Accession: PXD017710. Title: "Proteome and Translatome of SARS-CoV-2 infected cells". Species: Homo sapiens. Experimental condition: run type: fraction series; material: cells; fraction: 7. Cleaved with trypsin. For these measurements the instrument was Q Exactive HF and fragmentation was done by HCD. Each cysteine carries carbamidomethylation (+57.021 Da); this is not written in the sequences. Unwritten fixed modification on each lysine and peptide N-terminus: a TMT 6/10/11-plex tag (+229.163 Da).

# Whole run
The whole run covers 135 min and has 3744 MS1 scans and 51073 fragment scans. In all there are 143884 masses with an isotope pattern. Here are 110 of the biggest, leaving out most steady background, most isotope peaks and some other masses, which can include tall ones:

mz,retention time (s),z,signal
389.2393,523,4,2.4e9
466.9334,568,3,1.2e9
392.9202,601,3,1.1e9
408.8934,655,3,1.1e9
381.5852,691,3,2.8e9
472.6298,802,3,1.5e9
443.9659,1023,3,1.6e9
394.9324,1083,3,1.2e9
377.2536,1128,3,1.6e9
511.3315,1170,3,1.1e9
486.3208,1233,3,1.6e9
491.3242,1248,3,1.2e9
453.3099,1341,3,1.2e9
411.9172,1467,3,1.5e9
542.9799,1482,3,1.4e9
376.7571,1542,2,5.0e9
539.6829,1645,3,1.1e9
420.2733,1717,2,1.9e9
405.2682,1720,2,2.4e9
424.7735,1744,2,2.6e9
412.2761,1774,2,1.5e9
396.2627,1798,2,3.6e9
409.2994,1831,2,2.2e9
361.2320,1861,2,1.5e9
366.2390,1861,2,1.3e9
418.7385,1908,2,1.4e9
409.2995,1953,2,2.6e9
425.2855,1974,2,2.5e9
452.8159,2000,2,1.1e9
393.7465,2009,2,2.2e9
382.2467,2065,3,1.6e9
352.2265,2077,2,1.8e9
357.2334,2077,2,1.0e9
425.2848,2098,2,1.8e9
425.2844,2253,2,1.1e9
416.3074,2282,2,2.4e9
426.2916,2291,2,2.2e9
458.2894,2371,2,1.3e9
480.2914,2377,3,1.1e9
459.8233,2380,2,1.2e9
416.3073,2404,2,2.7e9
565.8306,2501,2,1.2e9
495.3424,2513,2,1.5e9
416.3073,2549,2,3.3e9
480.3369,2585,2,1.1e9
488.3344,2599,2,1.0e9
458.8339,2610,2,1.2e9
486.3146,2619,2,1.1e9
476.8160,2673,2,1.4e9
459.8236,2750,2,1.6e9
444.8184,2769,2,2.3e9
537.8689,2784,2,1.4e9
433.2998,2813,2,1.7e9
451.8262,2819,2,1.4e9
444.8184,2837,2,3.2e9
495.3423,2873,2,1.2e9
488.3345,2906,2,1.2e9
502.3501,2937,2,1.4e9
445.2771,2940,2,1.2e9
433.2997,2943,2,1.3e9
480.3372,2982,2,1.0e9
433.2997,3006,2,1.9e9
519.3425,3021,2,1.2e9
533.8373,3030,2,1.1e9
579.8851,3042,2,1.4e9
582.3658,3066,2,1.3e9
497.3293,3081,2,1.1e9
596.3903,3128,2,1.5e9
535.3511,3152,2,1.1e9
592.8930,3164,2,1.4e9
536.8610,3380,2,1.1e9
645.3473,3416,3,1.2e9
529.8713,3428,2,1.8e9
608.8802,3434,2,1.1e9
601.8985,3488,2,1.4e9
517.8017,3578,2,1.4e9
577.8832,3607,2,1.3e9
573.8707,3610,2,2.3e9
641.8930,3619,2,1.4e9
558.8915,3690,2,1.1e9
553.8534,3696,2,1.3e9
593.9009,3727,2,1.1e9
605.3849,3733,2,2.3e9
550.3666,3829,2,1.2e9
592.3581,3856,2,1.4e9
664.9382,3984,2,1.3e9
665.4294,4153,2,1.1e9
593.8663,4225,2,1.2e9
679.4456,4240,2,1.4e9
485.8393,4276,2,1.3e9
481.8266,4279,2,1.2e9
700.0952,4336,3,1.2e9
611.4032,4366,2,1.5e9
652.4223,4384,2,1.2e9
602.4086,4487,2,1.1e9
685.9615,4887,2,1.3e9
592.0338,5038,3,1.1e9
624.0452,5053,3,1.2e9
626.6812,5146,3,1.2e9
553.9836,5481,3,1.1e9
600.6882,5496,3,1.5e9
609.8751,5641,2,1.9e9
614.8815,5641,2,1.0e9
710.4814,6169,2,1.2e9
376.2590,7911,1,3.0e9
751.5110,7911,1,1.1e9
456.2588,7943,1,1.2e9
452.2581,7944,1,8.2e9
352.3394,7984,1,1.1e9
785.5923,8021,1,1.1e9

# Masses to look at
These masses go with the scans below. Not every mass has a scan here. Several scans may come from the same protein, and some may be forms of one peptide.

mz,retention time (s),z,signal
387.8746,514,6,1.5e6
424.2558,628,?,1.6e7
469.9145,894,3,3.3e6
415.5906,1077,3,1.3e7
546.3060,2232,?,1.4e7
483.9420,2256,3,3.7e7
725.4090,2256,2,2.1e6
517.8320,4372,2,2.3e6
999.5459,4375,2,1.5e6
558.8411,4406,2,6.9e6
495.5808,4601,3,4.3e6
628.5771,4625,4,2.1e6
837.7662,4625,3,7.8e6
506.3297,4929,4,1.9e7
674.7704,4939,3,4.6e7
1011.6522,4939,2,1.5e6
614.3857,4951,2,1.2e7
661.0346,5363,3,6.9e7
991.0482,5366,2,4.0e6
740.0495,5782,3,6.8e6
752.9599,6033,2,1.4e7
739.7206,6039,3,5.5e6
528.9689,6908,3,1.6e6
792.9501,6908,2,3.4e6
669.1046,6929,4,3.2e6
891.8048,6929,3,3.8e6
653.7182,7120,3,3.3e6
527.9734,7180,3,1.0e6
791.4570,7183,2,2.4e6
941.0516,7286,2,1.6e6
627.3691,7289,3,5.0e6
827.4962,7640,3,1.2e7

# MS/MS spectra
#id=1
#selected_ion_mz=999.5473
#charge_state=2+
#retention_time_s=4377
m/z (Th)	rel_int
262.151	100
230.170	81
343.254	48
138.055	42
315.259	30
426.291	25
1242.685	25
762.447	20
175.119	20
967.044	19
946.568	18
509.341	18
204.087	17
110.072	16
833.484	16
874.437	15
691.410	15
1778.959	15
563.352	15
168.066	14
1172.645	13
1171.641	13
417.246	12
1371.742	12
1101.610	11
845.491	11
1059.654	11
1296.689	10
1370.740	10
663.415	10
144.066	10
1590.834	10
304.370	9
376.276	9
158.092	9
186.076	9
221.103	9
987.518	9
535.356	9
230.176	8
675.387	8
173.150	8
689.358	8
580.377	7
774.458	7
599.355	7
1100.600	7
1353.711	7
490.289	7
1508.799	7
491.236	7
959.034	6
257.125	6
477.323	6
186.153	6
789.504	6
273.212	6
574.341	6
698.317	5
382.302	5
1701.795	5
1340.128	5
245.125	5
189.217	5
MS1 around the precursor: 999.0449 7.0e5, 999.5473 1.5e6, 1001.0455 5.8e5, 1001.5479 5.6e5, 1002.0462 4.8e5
Putative peptide: LM(+15.99)HQAALLGQALQDSR at M+1 (confidence 99%)
Protein: Thioredoxin reductase 1, cytoplasmic (TXNRD1, Q16881)
Peak annotations: 175.119: y(1); 262.151: y(2); 689.358: y(6); 874.437: y(8); 987.518: y(9); 1100.600: y(10); 1171.641: y(11); 1242.685: y(12); 1370.740: y(13); 343.254: b(1); 490.289: b(2); 158.092: y(1)-17; 245.125: y(2)-17; 1353.711: y(13)-17; 1590.834: y(15)-64; 426.291: b(2)-64; 563.352: b(3)-64; 691.410: b(4)-64; 762.447: b(5)-64; 833.484: b(6)-64; 946.568: b(7)-64; 1059.654: b(8)-64; 315.259: a(1); 599.355: a(3); 967.044: precursor-64^2+; 257.125: GQA internal; 110.072: imm H; 230.170: whole tag; 1101.610: y(10) iso1; 1172.645: y(11) iso1; 1371.742: y(13) iso1

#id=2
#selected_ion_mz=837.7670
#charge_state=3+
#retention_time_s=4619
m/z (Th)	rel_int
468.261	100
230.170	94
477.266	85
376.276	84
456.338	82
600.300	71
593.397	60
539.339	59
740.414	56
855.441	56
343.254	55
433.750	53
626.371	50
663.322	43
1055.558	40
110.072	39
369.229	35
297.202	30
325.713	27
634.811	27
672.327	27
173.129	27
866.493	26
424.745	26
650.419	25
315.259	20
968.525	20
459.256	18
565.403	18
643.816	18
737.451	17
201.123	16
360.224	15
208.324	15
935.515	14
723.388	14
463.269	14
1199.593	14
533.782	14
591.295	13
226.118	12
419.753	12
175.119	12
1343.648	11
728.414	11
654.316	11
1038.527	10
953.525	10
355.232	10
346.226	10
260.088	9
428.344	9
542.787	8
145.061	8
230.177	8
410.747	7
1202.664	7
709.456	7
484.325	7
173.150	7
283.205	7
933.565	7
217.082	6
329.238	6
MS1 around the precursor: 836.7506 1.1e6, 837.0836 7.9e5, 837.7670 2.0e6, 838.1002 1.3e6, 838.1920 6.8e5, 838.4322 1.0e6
Putative peptide: IIHGSESMDSGISLDNSYK (confidence 99%)
Protein: Caspase-3 (CASP3, P42574)
Peak annotations: 376.276: y(1); 539.339: y(2); 626.371: y(3); 740.414: y(4); 855.441: y(5); 968.525: y(6); 1055.558: y(7); 343.254: b(1); 456.338: b(2); 593.397: b(3); 297.202: b(3)^2+; 650.419: b(4); 325.713: b(4)^2+; 737.451: b(5); 369.229: b(5)^2+; 866.493: b(6); 433.750: b(6)^2+; 953.525: b(7); 477.266: b(7)^2+; 542.787: b(8)^2+; 1199.593: b(9); 600.300: b(9)^2+; 643.816: b(10)^2+; 1343.648: b(11); 672.327: b(11)^2+; 723.388: y(4)-17; 1038.527: y(7)-17; 360.224: b(5)-18^2+; 424.745: b(6)-18^2+; 935.515: b(7)-18; 468.261: b(7)-18^2+; 533.782: b(8)-18^2+; 591.295: b(9)-18^2+; 634.811: b(10)-18^2+; 663.322: b(11)-18^2+; 315.259: a(1); 428.344: a(2); 565.403: a(3); 709.456: a(5); 145.061: GS internal; 173.129: IS-28 internal; 201.123: IS internal; 217.082: SE internal; 260.088: DSG internal; 110.072: imm H; 230.170: whole tag

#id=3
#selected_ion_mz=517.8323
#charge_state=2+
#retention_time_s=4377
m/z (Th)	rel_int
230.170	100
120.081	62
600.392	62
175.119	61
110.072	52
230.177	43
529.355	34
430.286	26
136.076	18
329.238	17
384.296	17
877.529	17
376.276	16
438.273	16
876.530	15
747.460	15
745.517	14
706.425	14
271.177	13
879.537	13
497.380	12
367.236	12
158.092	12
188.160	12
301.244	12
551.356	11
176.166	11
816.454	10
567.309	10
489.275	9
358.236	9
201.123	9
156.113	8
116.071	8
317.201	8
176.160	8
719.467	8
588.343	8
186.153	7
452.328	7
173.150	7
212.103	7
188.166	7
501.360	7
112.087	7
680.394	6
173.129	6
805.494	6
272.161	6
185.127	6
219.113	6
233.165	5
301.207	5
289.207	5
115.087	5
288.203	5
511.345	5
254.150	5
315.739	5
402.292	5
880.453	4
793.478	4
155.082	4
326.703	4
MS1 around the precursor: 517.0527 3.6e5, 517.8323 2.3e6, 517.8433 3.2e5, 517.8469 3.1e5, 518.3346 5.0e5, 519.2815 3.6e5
Putative peptide: VTVAFIR (confidence 99%)
Protein: Unconventional myosin-Vb (MYO5B, Q9ULV0)
Peak annotations: 175.119: y(1); 288.203: y(2); 706.425: y(6); 329.238: b(1); 430.286: b(2); 529.355: b(3); 600.392: b(4); 747.460: b(5); 158.092: y(1)-17; 271.177: y(2)-17; 511.345: b(3)-18; 301.244: a(1); 402.292: a(2); 501.360: a(3); 719.467: a(5); 254.150: TVA-18 internal; 272.161: TVA internal; 112.087: imm R-17; 120.081: imm F; 230.170: whole tag

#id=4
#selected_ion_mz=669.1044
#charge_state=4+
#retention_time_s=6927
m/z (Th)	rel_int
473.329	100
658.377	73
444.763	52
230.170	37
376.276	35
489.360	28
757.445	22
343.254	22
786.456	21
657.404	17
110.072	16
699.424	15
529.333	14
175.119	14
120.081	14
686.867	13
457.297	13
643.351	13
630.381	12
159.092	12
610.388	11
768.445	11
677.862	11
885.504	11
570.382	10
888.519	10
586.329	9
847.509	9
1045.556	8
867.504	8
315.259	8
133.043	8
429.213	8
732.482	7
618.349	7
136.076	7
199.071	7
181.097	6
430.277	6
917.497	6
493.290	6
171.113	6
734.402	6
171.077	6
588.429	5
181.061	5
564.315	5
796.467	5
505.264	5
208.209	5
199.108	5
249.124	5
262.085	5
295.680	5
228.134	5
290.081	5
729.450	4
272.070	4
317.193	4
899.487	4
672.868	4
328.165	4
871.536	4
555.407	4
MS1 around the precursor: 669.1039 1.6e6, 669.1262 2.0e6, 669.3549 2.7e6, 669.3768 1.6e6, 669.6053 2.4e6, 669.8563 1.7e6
Putative peptide: LWEVQCESPTFTVAWHPK (confidence 99%)
Protein: THO complex subunit 3 (THOC3, Q96J01)
Peak annotations: 376.276: y(1); 473.329: y(2); 610.388: y(3); 796.467: y(4); 867.504: y(5); 343.254: b(1); 529.333: b(2); 658.377: b(3); 757.445: b(4); 885.504: b(5); 315.259: a(1); 630.381: a(3); 729.450: a(4); 171.113: VA internal; 181.097: PT-18 internal; 199.108: PT internal; 228.134: VQ internal; 249.124: TF internal; 262.085: CE-28 internal; 272.070: CE-18 internal; 290.081: CE internal; 110.072: imm H; 120.081: imm F; 133.043: imm C(cam); 159.092: imm W; 230.170: whole tag

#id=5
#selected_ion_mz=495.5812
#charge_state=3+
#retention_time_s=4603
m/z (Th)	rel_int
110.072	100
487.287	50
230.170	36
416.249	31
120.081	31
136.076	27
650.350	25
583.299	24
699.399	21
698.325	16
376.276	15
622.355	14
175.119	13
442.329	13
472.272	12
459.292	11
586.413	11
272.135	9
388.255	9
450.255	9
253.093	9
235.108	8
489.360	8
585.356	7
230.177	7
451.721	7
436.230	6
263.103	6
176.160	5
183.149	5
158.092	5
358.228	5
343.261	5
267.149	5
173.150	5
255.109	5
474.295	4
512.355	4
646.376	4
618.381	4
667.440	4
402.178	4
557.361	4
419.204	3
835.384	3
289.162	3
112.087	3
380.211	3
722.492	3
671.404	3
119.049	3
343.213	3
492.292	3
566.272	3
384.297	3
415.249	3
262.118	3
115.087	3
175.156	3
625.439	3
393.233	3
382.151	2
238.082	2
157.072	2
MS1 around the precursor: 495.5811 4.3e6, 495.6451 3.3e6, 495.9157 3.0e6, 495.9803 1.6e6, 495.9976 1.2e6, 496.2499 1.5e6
Putative peptide: WAYHDFFNR (confidence 99%)
Protein: Unconventional myosin-Vb (MYO5B, Q9ULV0)
Peak annotations: 175.119: y(1); 289.162: y(2); 436.230: y(3); 583.299: y(4); 698.325: y(5); 835.384: y(6); 416.249: b(1); 487.287: b(2); 650.350: b(3); 451.721: b(5)^2+; 158.092: y(1)-17; 272.135: y(2)-17; 419.204: y(3)-17; 566.272: y(4)-17; 388.255: a(1); 459.292: a(2); 622.355: a(3); 235.108: AY internal; 253.093: HD internal; 262.118: FN internal; 263.103: DF internal; 110.072: imm H; 112.087: imm R-17; 120.081: imm F; 136.076: imm Y; 230.170: whole tag
Further peaks fit a co-eluting peptide: QGGLNLSPLK (3+, m/z 495.65): 376.276: y(1); 415.249: b(2); 472.272: b(3); 489.360: y(2); 585.356: b(4); 586.413: y(3); 699.399: b(5)

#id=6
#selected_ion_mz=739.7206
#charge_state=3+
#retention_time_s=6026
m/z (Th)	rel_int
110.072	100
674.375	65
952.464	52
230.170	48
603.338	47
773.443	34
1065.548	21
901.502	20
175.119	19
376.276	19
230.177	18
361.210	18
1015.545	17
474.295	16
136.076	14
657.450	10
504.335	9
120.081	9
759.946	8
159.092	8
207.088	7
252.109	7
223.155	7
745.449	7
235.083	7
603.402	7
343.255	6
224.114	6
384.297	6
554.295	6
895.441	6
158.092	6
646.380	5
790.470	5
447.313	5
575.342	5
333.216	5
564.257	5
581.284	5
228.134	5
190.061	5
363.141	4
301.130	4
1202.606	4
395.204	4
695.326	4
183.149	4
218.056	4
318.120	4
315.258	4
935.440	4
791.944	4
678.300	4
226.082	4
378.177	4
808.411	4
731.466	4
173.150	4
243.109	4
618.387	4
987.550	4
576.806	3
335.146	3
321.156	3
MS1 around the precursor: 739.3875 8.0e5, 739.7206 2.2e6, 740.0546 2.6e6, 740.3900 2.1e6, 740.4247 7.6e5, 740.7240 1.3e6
Putative peptide: MIEAVQNHIGSLNWGYR (confidence 99%)
Protein: Thioredoxin reductase 1, cytoplasmic (TXNRD1, Q16881)
Peak annotations: 175.119: y(1); 395.204: y(3); 581.284: y(4); 695.326: y(5); 808.411: y(6); 895.441: y(7); 952.464: y(8); 1065.548: y(9); 1202.606: y(10); 361.210: b(1); 474.295: b(2); 603.338: b(3); 674.375: b(4); 773.443: b(5); 901.502: b(6); 1015.545: b(7); 576.806: b(8)^2+; 158.092: y(1)-17; 321.156: y(2)-17; 378.177: y(3)-17; 564.257: y(4)-17; 678.300: y(5)-17; 935.440: y(8)-17; 333.216: a(1); 575.342: a(3); 646.380: a(4); 745.449: a(5); 987.550: a(7); 224.114: NH-28 internal; 228.134: VQ internal; 243.109: QN internal; 252.109: NH internal; 301.130: NW internal; 110.072: imm H; 136.076: imm Y; 159.092: imm W; 230.170: whole tag

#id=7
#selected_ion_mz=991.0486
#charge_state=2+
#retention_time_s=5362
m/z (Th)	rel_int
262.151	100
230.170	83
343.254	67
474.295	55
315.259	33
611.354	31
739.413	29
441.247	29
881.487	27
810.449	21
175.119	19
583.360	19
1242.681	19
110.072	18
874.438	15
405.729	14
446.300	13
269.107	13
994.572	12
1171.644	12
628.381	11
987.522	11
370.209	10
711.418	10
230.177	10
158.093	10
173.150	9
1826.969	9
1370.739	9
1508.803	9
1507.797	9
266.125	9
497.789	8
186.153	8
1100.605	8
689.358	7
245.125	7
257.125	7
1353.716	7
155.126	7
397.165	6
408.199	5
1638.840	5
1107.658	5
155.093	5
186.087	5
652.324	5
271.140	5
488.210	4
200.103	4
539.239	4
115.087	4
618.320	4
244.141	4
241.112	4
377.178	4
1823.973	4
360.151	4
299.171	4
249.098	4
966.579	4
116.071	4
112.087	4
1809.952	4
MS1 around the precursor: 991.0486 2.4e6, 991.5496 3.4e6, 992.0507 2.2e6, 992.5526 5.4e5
Putative peptide: LMHQAALLGQALQDSR (confidence 99%)
Protein: Thioredoxin reductase 1, cytoplasmic (TXNRD1, Q16881)
Peak annotations: 175.119: y(1); 262.151: y(2); 377.178: y(3); 618.320: y(5); 689.358: y(6); 874.438: y(8); 987.522: y(9); 1100.605: y(10); 1171.644: y(11); 1242.681: y(12); 1370.739: y(13); 1507.797: y(14); 1638.840: y(15); 343.254: b(1); 474.295: b(2); 611.354: b(3); 739.413: b(4); 810.449: b(5); 881.487: b(6); 994.572: b(7); 1107.658: b(8); 158.093: y(1)-17; 244.141: y(2)-18; 245.125: y(2)-17; 360.151: y(3)-17; 488.210: y(4)-17; 1353.716: y(13)-17; 315.259: a(1); 446.300: a(2); 583.360: a(3); 711.418: a(4); 966.579: a(7); 186.087: GQ internal; 200.103: QA internal; 241.112: MH-28 internal; 257.125: GQA internal; 266.125: HQ internal; 269.107: MH internal; 271.140: QAA internal; 299.171: LGQ internal; 370.209: LGQA internal; 397.165: MHQ internal; 408.199: HQAA internal; 441.247: QALQ internal; 110.072: imm H; 112.087: imm R-17; 230.170: whole tag; 1508.803: y(14) iso1

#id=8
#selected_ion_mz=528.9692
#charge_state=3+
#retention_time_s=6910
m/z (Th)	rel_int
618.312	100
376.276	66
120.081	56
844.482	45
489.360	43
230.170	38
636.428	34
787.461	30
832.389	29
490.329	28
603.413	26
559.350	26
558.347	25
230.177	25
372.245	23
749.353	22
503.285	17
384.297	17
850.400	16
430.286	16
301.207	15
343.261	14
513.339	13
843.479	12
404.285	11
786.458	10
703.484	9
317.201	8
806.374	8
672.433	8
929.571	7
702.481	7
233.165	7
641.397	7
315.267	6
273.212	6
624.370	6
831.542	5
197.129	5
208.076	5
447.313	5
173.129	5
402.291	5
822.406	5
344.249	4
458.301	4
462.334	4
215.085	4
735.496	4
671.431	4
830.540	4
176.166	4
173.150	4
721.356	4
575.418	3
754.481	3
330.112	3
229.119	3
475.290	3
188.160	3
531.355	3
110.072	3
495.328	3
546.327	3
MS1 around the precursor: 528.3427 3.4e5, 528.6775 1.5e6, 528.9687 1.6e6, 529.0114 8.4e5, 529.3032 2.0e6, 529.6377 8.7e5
Putative peptide: AAMDMTVFLK (confidence 99%)
Protein: Unconventional myosin-Vb (MYO5B, Q9ULV0)
Peak annotations: 376.276: y(1); 489.360: y(2); 636.428: y(3); 735.496: y(4); 301.207: b(1); 372.245: b(2); 503.285: b(3); 618.312: b(4); 749.353: b(5); 850.400: b(6); 832.389: b(6)-18; 273.212: a(1); 344.249: a(2); 475.290: a(3); 721.356: a(5); 822.406: a(6); 120.081: imm F; 230.170: whole tag

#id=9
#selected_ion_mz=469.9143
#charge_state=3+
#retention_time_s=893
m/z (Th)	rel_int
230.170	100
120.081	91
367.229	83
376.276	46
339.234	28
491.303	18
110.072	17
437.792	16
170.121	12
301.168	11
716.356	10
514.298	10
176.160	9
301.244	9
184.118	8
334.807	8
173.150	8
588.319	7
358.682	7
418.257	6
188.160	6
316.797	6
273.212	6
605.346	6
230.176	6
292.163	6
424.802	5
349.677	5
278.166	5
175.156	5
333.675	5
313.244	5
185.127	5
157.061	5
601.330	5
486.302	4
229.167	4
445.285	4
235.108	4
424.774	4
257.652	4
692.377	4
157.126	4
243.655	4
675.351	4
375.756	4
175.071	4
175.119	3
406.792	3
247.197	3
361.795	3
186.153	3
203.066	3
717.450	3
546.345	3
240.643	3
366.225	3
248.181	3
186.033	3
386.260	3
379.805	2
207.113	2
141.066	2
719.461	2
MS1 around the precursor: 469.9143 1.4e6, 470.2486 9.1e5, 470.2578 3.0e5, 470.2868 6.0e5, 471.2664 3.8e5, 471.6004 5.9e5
Putative peptide: HFSDSNDK (confidence 99%)
Protein: Bis(5'-adenosyl)-triphosphatase ENPP4 (ENPP4, Q9Y6X5)
Peak annotations: 376.276: y(1); 491.303: y(2); 605.346: y(3); 692.377: y(4); 367.229: b(1); 184.118: b(1)^2+; 514.298: b(2); 257.652: b(2)^2+; 601.330: b(3); 301.168: b(3)^2+; 716.356: b(4); 358.682: b(4)^2+; 588.319: y(3)-17; 675.351: y(4)-17; 292.163: b(3)-18^2+; 349.677: b(4)-18^2+; 339.234: a(1); 486.302: a(2); 175.071: SD-28 internal; 203.066: SD internal; 207.113: FS-28 internal; 235.108: FS internal; 110.072: imm H; 120.081: imm F; 230.170: whole tag

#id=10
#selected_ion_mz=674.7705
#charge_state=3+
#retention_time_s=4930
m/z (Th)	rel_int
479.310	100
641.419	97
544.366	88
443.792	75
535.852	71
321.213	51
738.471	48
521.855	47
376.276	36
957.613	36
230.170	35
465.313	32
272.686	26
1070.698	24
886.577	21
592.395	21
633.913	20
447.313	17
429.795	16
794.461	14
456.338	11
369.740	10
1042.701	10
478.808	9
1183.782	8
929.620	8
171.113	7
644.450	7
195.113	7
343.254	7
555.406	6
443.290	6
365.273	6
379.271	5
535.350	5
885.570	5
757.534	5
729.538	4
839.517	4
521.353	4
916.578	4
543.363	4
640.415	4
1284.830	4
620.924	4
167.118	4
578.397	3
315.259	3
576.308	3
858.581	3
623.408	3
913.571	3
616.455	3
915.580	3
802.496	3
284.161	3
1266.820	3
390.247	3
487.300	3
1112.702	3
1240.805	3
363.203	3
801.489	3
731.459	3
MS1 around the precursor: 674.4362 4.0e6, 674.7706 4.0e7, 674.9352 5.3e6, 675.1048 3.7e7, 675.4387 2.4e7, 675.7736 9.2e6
Putative peptide: GKLEAIITPPPAK (confidence 99%)
Protein: Core histone macro-H2A.1 (MACROH2A1, O75367)
Peak annotations: 376.276: y(1); 447.313: y(2); 544.366: y(3); 272.686: y(3)^2+; 641.419: y(4); 321.213: y(4)^2+; 738.471: y(5); 369.740: y(5)^2+; 839.517: y(6); 644.450: b(2); 757.534: b(3); 379.271: b(3)^2+; 886.577: b(4); 443.792: b(4)^2+; 957.613: b(5); 479.310: b(5)^2+; 1070.698: b(6); 535.852: b(6)^2+; 1183.782: b(7); 592.395: b(7)^2+; 1284.830: b(8); 623.408: y(4)-18; 1266.820: b(8)-18; 633.913: b(8)-18^2+; 731.459: b(10)-17^2+; 616.455: a(2); 729.538: a(3); 858.581: a(4); 929.620: a(5); 1042.701: a(6); 167.118: PP-28 internal; 195.113: PP internal; 363.203: PPPA internal; 230.170: whole tag

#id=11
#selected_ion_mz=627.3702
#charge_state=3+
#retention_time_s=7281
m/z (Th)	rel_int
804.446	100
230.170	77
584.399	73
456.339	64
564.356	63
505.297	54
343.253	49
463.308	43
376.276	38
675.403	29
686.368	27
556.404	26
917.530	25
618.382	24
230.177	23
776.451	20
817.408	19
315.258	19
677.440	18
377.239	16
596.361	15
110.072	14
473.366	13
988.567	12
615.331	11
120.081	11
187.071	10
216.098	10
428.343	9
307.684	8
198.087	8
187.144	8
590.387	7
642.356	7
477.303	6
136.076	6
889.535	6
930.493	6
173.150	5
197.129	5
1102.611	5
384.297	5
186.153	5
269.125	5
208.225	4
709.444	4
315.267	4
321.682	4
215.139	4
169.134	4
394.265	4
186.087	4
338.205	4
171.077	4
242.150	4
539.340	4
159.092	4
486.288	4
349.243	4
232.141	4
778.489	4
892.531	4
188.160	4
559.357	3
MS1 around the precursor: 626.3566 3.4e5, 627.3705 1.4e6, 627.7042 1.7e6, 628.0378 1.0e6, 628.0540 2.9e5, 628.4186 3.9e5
Putative peptide: FQIGELANTLTSK (confidence 99%)
Protein: Formin-binding protein 4 (FNBP4, Q8N3X1)
Peak annotations: 376.276: y(1); 463.308: y(2); 564.356: y(3); 677.440: y(4); 778.489: y(5); 892.531: y(6); 377.239: b(1); 505.297: b(2); 618.382: b(3); 675.403: b(4); 804.446: b(5); 917.530: b(6); 988.567: b(7); 1102.611: b(8); 349.243: a(1); 477.303: a(2); 590.387: a(3); 776.451: a(5); 889.535: a(6); 186.087: AN internal; 187.071: GE internal; 187.144: TL-28 internal; 197.129: TL-18 internal; 198.087: NT-18 internal; 215.139: TL internal; 216.098: NT internal; 242.150: QI internal; 120.081: imm F; 230.170: whole tag

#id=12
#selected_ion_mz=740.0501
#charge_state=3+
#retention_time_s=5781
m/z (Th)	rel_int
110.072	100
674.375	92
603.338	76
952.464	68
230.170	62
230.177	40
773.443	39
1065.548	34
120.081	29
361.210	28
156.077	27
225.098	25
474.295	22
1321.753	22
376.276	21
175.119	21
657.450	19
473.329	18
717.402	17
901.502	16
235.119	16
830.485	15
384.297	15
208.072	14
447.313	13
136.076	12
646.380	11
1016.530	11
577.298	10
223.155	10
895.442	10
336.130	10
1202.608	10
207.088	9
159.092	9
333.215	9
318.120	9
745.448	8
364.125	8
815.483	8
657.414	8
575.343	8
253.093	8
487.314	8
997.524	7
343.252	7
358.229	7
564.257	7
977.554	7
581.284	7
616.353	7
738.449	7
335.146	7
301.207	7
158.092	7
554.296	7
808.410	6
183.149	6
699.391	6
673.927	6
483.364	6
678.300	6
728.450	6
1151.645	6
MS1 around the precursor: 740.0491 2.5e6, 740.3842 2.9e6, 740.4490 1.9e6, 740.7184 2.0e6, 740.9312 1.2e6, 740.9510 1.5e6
Relative to scan 6, the neutral mass is about 0.99 Da heavier. Shared peaks include scan 6's b(6), y(1), y(4), y(6), y(7), y(8), y(9) and y(10). Shifted by that mass, divided by the ion's charge: that scan's b(7) to 1016.530, b(8)^2+ to 577.298.
Putative peptide: MIEAVQN(+0.98)HIGSLNWGYR (confidence 98%)
Protein: Thioredoxin reductase 1, cytoplasmic (TXNRD1, Q16881)
Peak annotations: 175.119: y(1); 581.284: y(4); 808.410: y(6); 895.442: y(7); 952.464: y(8); 1065.548: y(9); 1202.608: y(10); 361.210: b(1); 474.295: b(2); 603.338: b(3); 674.375: b(4); 773.443: b(5); 901.502: b(6); 1016.530: b(7); 577.298: b(8)^2+; 158.092: y(1)-17; 564.257: y(4)-17; 678.300: y(5)-17; 333.215: a(1); 575.343: a(3); 646.380: a(4); 745.448: a(5); 225.098: N(+0.98)H-28 internal; 253.093: N(+0.98)H internal; 110.072: imm H; 136.076: imm Y; 159.092: imm W; 230.170: whole tag

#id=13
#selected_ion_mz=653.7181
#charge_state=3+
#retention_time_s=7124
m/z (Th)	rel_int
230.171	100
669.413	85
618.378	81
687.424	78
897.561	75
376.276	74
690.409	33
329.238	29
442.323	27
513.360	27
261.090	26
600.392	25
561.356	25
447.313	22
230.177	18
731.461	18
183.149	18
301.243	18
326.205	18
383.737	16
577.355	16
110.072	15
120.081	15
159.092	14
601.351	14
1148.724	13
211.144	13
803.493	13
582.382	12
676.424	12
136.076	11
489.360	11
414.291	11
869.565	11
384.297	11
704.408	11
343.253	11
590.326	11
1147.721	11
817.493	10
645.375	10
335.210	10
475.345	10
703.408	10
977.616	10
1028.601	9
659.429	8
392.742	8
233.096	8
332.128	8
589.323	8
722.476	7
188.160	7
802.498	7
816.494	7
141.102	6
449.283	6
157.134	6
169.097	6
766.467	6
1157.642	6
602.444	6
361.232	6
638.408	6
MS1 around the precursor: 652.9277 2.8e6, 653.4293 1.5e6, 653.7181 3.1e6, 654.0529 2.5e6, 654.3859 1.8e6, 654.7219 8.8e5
Putative peptide: VLASSPIMEAIGNAK (confidence 99%)
Protein: Unconventional myosin-Vb (MYO5B, Q9ULV0)
Peak annotations: 376.276: y(1); 447.313: y(2); 561.356: y(3); 618.378: y(4); 731.461: y(5); 802.498: y(6); 329.238: b(1); 442.323: b(2); 513.360: b(3); 600.392: b(4); 687.424: b(5); 897.561: b(7); 1028.601: b(8); 1157.642: b(9); 601.351: y(4)-17; 582.382: b(4)-18; 669.413: b(5)-18; 766.467: b(6)-18; 301.243: a(1); 659.429: a(5); 869.565: a(7); 183.149: PI-28 internal; 211.144: PI internal; 233.096: ME-28 internal; 261.090: ME internal; 332.128: MEA internal; 230.171: whole tag

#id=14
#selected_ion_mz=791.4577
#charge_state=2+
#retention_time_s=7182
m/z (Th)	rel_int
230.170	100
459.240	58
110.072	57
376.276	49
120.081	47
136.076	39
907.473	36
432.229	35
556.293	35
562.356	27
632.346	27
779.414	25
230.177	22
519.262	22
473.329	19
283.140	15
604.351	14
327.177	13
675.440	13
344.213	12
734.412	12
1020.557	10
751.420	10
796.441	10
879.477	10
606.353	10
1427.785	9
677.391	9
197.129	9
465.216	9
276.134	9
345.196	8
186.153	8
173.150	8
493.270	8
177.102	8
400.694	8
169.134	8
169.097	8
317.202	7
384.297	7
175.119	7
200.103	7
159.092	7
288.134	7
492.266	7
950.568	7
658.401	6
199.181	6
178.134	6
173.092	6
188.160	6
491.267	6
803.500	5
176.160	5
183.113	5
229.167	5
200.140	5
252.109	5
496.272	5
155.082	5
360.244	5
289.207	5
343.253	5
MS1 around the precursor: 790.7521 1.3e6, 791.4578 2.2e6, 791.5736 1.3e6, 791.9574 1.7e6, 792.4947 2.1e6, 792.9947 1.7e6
Putative peptide: SDSLFQLWK (confidence 99%)
Protein: Pleckstrin homology-like domain family A member 2 (PHLDA2, Q53GA4)
Peak annotations: 376.276: y(1); 562.356: y(2); 675.440: y(3); 803.500: y(4); 950.568: y(5); 317.202: b(1); 432.229: b(2); 519.262: b(3); 632.346: b(4); 779.414: b(5); 907.473: b(6); 1020.557: b(7); 289.207: a(1); 491.267: a(3); 604.351: a(4); 751.420: a(5); 879.477: a(6); 120.081: imm F; 159.092: imm W; 230.170: whole tag

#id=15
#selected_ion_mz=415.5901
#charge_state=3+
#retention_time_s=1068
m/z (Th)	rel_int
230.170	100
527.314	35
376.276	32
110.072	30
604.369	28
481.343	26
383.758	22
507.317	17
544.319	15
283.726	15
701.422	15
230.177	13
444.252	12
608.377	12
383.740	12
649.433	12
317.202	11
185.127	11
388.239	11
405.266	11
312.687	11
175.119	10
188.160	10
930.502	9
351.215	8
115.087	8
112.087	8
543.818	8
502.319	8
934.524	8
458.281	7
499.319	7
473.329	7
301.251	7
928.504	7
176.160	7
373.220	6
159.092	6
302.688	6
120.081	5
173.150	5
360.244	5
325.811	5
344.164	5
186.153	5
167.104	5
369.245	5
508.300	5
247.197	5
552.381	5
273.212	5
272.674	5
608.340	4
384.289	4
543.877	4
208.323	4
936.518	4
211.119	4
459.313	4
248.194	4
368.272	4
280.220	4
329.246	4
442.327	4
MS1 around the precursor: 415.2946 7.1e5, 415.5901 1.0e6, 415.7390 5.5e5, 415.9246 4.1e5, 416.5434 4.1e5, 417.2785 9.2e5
Putative peptide: SARPPMK (confidence 99%)
Protein: Unconventional myosin-Vb (MYO5B, Q9ULV0)
Peak annotations: 376.276: y(1); 507.317: y(2); 604.369: y(3); 302.688: y(3)^2+; 701.422: y(4); 351.215: y(4)^2+; 317.202: b(1); 388.239: b(2); 272.674: b(3)^2+; 527.314: b(3)-17; 312.687: b(4)-17^2+; 360.244: a(2); 112.087: imm R-17; 230.170: whole tag

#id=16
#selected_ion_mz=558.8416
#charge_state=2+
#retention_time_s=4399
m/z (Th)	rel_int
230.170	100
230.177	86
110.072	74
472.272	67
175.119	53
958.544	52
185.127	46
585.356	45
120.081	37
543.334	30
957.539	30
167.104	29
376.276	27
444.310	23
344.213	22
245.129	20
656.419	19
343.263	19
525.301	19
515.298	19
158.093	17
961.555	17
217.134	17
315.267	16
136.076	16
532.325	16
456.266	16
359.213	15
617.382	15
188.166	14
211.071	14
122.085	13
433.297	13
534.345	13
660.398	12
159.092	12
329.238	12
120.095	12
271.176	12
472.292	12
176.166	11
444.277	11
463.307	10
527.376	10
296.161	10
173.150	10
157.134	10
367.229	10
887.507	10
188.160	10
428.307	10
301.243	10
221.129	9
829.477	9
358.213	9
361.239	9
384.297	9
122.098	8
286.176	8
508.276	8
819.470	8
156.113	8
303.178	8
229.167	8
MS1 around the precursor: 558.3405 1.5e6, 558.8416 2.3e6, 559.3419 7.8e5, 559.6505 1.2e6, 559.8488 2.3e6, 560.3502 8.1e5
Putative peptide: NQLPFLR (confidence 98%)
Protein: Unconventional myosin-Vb (MYO5B, Q9ULV0)
Peak annotations: 175.119: y(1); 532.325: y(4); 344.213: b(1); 472.272: b(2); 585.356: b(3); 829.477: b(5); 158.093: y(1)-17; 271.176: y(2)-17; 515.298: y(4)-17; 444.277: a(2); 358.213: LPF internal; 120.081: imm F; 230.170: whole tag

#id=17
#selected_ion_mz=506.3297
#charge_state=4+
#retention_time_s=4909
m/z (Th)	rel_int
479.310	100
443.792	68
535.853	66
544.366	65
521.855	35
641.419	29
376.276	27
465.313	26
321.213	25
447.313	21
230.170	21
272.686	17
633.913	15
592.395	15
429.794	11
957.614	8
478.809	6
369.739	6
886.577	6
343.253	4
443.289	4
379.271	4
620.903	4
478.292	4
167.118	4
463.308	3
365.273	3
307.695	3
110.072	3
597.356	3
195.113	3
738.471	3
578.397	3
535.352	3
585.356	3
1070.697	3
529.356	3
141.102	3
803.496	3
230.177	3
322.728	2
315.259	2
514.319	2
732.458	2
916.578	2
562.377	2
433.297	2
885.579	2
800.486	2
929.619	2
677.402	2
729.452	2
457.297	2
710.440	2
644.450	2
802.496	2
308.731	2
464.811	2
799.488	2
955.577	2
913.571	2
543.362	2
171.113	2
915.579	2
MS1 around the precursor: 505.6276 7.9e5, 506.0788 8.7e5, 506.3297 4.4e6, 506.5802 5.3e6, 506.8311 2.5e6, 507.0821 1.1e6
The same neutral mass as scan 10, in a different charge state and at about the same time. Shared peaks include that scan's y(1), y(2), y(3), y(3)^2+, y(4), y(4)^2+, y(5) and y(5)^2+.
Putative peptide: GKLEAIITPPPAK (confidence 99%)
Protein: Core histone macro-H2A.1 (MACROH2A1, O75367)
Peak annotations: 376.276: y(1); 447.313: y(2); 544.366: y(3); 272.686: y(3)^2+; 641.419: y(4); 321.213: y(4)^2+; 738.471: y(5); 369.739: y(5)^2+; 644.450: b(2); 322.728: b(2)^2+; 379.271: b(3)^2+; 886.577: b(4); 443.792: b(4)^2+; 957.614: b(5); 479.310: b(5)^2+; 1070.697: b(6); 535.853: b(6)^2+; 592.395: b(7)^2+; 633.913: b(8)-18^2+; 929.619: a(5); 167.118: PP-28 internal; 195.113: PP internal; 230.170: whole tag

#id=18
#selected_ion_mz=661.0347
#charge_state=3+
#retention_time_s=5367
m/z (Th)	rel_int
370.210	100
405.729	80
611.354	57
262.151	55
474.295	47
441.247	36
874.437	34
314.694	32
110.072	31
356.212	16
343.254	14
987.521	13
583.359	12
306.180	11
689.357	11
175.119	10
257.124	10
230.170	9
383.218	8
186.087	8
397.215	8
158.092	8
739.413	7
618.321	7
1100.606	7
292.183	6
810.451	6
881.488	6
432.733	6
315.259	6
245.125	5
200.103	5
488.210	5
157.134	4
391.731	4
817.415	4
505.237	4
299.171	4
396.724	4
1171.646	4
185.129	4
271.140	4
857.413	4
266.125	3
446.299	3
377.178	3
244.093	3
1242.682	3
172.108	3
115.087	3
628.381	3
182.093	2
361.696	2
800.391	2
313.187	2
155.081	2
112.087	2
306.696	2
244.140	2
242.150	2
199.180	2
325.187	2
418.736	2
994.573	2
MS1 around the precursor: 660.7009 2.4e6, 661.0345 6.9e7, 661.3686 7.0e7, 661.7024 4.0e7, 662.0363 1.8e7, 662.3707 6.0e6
Same neutral mass as scan 7, in a different charge state and at about the same time. Recurring here: that scan's y(3), y(5), y(6), y(8), y(9), y(10), y(11) and y(12).
Putative peptide: LMHQAALLGQALQDSR (confidence 99%)
Protein: Thioredoxin reductase 1, cytoplasmic (TXNRD1, Q16881)
Peak annotations: 175.119: y(1); 262.151: y(2); 377.178: y(3); 505.237: y(4); 618.321: y(5); 689.357: y(6); 817.415: y(7); 874.437: y(8); 987.521: y(9); 1100.606: y(10); 1171.646: y(11); 1242.682: y(12); 343.254: b(1); 474.295: b(2); 611.354: b(3); 306.180: b(3)^2+; 739.413: b(4); 370.210: b(4)^2+; 810.451: b(5); 405.729: b(5)^2+; 881.488: b(6); 441.247: b(6)^2+; 994.573: b(7); 158.092: y(1)-17; 244.140: y(2)-18; 245.125: y(2)-17; 488.210: y(4)-17; 800.391: y(7)-17; 857.413: y(8)-17; 361.696: b(4)-17^2+; 396.724: b(5)-18^2+; 397.215: b(5)-17^2+; 432.733: b(6)-17^2+; 315.259: a(1); 446.299: a(2); 583.359: a(3); 157.134: AL-28 internal; 172.108: QA-28 internal; 185.129: AL internal; 186.087: GQ internal; 200.103: QA internal; 242.150: LQ internal; 244.093: QD internal; 257.124: GQA internal; 266.125: HQ internal; 271.140: QAA internal; 299.171: LGQ internal; 313.187: QAL internal; 110.072: imm H; 112.087: imm R-17; 230.170: whole tag

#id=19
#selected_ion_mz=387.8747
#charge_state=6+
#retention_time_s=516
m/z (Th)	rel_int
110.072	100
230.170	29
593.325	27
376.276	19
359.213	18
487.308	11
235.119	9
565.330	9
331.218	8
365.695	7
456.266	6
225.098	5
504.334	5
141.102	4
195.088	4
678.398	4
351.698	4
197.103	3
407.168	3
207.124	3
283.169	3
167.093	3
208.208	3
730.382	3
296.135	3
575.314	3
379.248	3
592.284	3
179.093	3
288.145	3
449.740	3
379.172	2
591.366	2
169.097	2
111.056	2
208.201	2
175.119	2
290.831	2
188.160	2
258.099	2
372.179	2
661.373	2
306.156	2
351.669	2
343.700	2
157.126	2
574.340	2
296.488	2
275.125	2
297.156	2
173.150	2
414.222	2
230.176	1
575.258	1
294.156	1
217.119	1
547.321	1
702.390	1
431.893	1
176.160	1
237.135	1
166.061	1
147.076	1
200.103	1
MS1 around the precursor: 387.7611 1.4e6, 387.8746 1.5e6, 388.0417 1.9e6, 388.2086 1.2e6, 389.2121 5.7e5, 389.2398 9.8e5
Putative peptide: EPHHPAQTGHVSHSSQK (confidence 99%)
Protein: PHD finger protein 3 (PHF3, Q92576)
Peak annotations: 376.276: y(1); 504.334: y(2); 591.366: y(3); 678.398: y(4); 359.213: b(1); 456.266: b(2); 593.325: b(3); 730.382: b(4); 365.695: b(4)^2+; 414.222: b(5)^2+; 449.740: b(6)^2+; 487.308: y(2)-17; 574.340: y(3)-17; 661.373: y(4)-17; 575.314: b(3)-18; 331.218: a(1); 565.330: a(3); 702.390: a(4); 141.102: PA-28 internal; 167.093: GH-28 internal; 169.097: PA internal; 195.088: GH internal; 197.103: SH-28 internal; 200.103: AQ internal; 207.124: PH-28 internal; 225.098: SH internal; 235.119: PH internal; 237.135: HV internal; 275.125: HH internal; 294.156: GHV internal; 296.135: TGH internal; 297.156: PAQ internal; 306.156: HPA internal; 372.179: PHH internal; 592.284: PAQTGH internal; 110.072: imm H; 230.170: whole tag

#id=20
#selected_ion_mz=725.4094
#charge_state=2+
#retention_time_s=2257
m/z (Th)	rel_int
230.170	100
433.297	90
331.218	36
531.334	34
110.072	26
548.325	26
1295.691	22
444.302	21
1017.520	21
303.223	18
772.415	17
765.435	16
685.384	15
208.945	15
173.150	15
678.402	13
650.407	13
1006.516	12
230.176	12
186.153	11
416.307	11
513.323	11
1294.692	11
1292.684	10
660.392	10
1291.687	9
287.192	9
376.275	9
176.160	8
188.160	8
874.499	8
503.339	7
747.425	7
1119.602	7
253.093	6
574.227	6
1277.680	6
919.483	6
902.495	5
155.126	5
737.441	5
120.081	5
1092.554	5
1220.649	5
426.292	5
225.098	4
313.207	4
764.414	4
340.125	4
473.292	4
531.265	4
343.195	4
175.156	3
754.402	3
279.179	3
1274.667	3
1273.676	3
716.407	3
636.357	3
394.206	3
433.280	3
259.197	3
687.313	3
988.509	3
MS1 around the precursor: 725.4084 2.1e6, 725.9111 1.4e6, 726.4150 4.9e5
Putative peptide: TLSFSHDGK (confidence 99%)
Protein: THO complex subunit 3 (THOC3, Q96J01)
Peak annotations: 376.275: y(1); 433.297: y(2); 548.325: y(3); 685.384: y(4); 343.195: y(4)^2+; 772.415: y(5); 919.483: y(6); 1006.516: y(7); 1119.602: y(8); 331.218: b(1); 444.302: b(2); 531.334: b(3); 678.402: b(4); 765.435: b(5); 902.495: b(6); 1017.520: b(7); 754.402: y(5)-18; 988.509: y(7)-18; 426.292: b(2)-18; 513.323: b(3)-18; 660.392: b(4)-18; 747.425: b(5)-18; 303.223: a(1); 416.307: a(2); 503.339: a(3); 650.407: a(4); 737.441: a(5); 874.499: a(6); 716.407: precursor-18^2+; 225.098: SH internal; 253.093: HD internal; 340.125: SHD internal; 110.072: imm H; 120.081: imm F; 230.170: whole tag

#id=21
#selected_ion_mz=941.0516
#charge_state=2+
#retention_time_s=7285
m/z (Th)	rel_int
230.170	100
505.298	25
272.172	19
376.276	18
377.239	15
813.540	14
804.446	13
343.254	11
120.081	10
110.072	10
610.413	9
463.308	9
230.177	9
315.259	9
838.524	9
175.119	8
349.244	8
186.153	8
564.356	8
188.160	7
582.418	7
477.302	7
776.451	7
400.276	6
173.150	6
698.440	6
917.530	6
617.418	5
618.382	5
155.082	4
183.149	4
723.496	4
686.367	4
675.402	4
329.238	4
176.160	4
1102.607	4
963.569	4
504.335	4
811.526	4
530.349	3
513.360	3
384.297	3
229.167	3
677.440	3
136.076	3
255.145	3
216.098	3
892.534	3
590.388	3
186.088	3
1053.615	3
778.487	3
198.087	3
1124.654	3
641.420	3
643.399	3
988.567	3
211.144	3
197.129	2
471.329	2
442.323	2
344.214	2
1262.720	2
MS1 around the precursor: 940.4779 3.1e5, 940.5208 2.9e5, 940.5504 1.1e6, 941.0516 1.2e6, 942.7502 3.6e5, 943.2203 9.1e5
Putative peptide: FQIGELANTLTSK at M+1 (confidence 99%)
Protein: Formin-binding protein 4 (FNBP4, Q8N3X1)
Peak annotations: 376.276: y(1); 463.308: y(2); 564.356: y(3); 677.440: y(4); 778.487: y(5); 892.534: y(6); 963.569: y(7); 1262.720: y(10); 377.239: b(1); 505.298: b(2); 618.382: b(3); 675.402: b(4); 804.446: b(5); 917.530: b(6); 988.567: b(7); 1102.607: b(8); 349.244: a(1); 477.302: a(2); 590.388: a(3); 776.451: a(5); 120.081: imm F; 230.170: whole tag

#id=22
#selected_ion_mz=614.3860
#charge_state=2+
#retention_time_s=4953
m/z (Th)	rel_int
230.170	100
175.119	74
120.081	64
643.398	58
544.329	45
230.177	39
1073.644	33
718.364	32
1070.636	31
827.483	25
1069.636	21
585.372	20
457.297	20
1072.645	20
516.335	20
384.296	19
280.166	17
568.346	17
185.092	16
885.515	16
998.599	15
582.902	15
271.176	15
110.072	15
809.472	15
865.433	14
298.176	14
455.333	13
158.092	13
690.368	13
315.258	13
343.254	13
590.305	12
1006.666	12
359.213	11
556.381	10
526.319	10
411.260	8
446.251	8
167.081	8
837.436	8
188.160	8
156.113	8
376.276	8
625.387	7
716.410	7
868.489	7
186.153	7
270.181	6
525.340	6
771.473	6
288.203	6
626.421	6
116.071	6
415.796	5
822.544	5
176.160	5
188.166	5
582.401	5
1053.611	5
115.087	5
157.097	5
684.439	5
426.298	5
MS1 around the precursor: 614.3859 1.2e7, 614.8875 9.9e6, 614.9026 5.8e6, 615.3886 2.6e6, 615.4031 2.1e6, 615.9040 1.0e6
Putative peptide: LNSVPSILR (confidence 99%)
Protein: Serine/threonine-protein phosphatase 4 regulatory subunit 3B (PPP4R3B, Q5MIZ7)
Peak annotations: 175.119: y(1); 288.203: y(2); 585.372: y(5); 684.439: y(6); 771.473: y(7); 885.515: y(8); 343.254: b(1); 457.297: b(2); 544.329: b(3); 643.398: b(4); 827.483: b(6); 158.092: y(1)-17; 271.176: y(2)-17; 568.346: y(5)-17; 868.489: y(8)-17; 526.319: b(3)-18; 625.387: b(4)-18; 809.472: b(6)-18; 315.258: a(1); 516.335: a(3); 280.166: PSI-18 internal; 298.176: PSI internal; 411.260: PSIL internal; 230.170: whole tag

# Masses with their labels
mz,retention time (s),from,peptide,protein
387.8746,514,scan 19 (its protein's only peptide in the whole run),EPHHPAQTGHVSHSSQK,PHF3 (rests on one peptide)
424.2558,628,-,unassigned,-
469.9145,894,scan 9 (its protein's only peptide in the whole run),HFSDSNDK,ENPP4 (rests on one peptide)
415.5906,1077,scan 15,SARPPMK,MYO5B
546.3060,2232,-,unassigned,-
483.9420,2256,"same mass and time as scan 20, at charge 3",TLSFSHDGK,THOC3
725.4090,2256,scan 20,TLSFSHDGK,THOC3
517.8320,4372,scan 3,VTVAFIR,MYO5B
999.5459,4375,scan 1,LM(+15.99)HQAALLGQALQDSR at M+1,TXNRD1
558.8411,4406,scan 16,NQLPFLR,MYO5B
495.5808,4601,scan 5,WAYHDFFNR,MYO5B
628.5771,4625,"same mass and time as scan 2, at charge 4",IIHGSESMDSGISLDNSYK,CASP3
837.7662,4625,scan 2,IIHGSESMDSGISLDNSYK,CASP3
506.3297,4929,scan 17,GKLEAIITPPPAK,MACROH2A1
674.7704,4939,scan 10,GKLEAIITPPPAK,MACROH2A1
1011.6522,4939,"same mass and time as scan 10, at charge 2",GKLEAIITPPPAK,MACROH2A1
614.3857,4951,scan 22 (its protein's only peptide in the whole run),LNSVPSILR,PPP4R3B (rests on one peptide)
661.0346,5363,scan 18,LMHQAALLGQALQDSR,TXNRD1
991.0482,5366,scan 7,LMHQAALLGQALQDSR,TXNRD1
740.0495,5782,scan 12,MIEAVQN(+0.98)HIGSLNWGYR,TXNRD1
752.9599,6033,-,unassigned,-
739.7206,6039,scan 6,MIEAVQNHIGSLNWGYR,TXNRD1
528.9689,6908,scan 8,AAMDMTVFLK,MYO5B
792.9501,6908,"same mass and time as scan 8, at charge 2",AAMDMTVFLK,MYO5B
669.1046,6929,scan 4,LWEVQCESPTFTVAWHPK,THOC3
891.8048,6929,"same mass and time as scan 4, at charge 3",LWEVQCESPTFTVAWHPK,THOC3
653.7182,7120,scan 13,VLASSPIMEAIGNAK,MYO5B
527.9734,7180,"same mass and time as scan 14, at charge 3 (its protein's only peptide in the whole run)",SDSLFQLWK,PHLDA2 (rests on one peptide)
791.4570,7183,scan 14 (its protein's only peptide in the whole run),SDSLFQLWK,PHLDA2 (rests on one peptide)
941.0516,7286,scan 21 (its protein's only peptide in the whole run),FQIGELANTLTSK at M+1,FNBP4 (rests on one peptide)
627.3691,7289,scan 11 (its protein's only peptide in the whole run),FQIGELANTLTSK,FNBP4 (rests on one peptide)
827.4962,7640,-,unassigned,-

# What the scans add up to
- Scans 1, 6, 7, 12 and 18: 2 peptides of Thioredoxin reductase 1, cytoplasmic (TXNRD1, Q16881). These scans cover residues 219-234 and 251-267 of its 649 residues.
- Scans 3, 5, 8, 13, 15 and 16: 6 peptides of Unconventional myosin-Vb (MYO5B, Q9ULV0). These scans cover residues 57-63, 196-210, 616-622, 698-706, 1139-1148 and 1789-1795 of its 1848 residues.
- Scans 4 and 20: 2 peptides of THO complex subunit 3 (THOC3, Q96J01). These scans cover residues 271-279 and 301-318 of its 351 residues.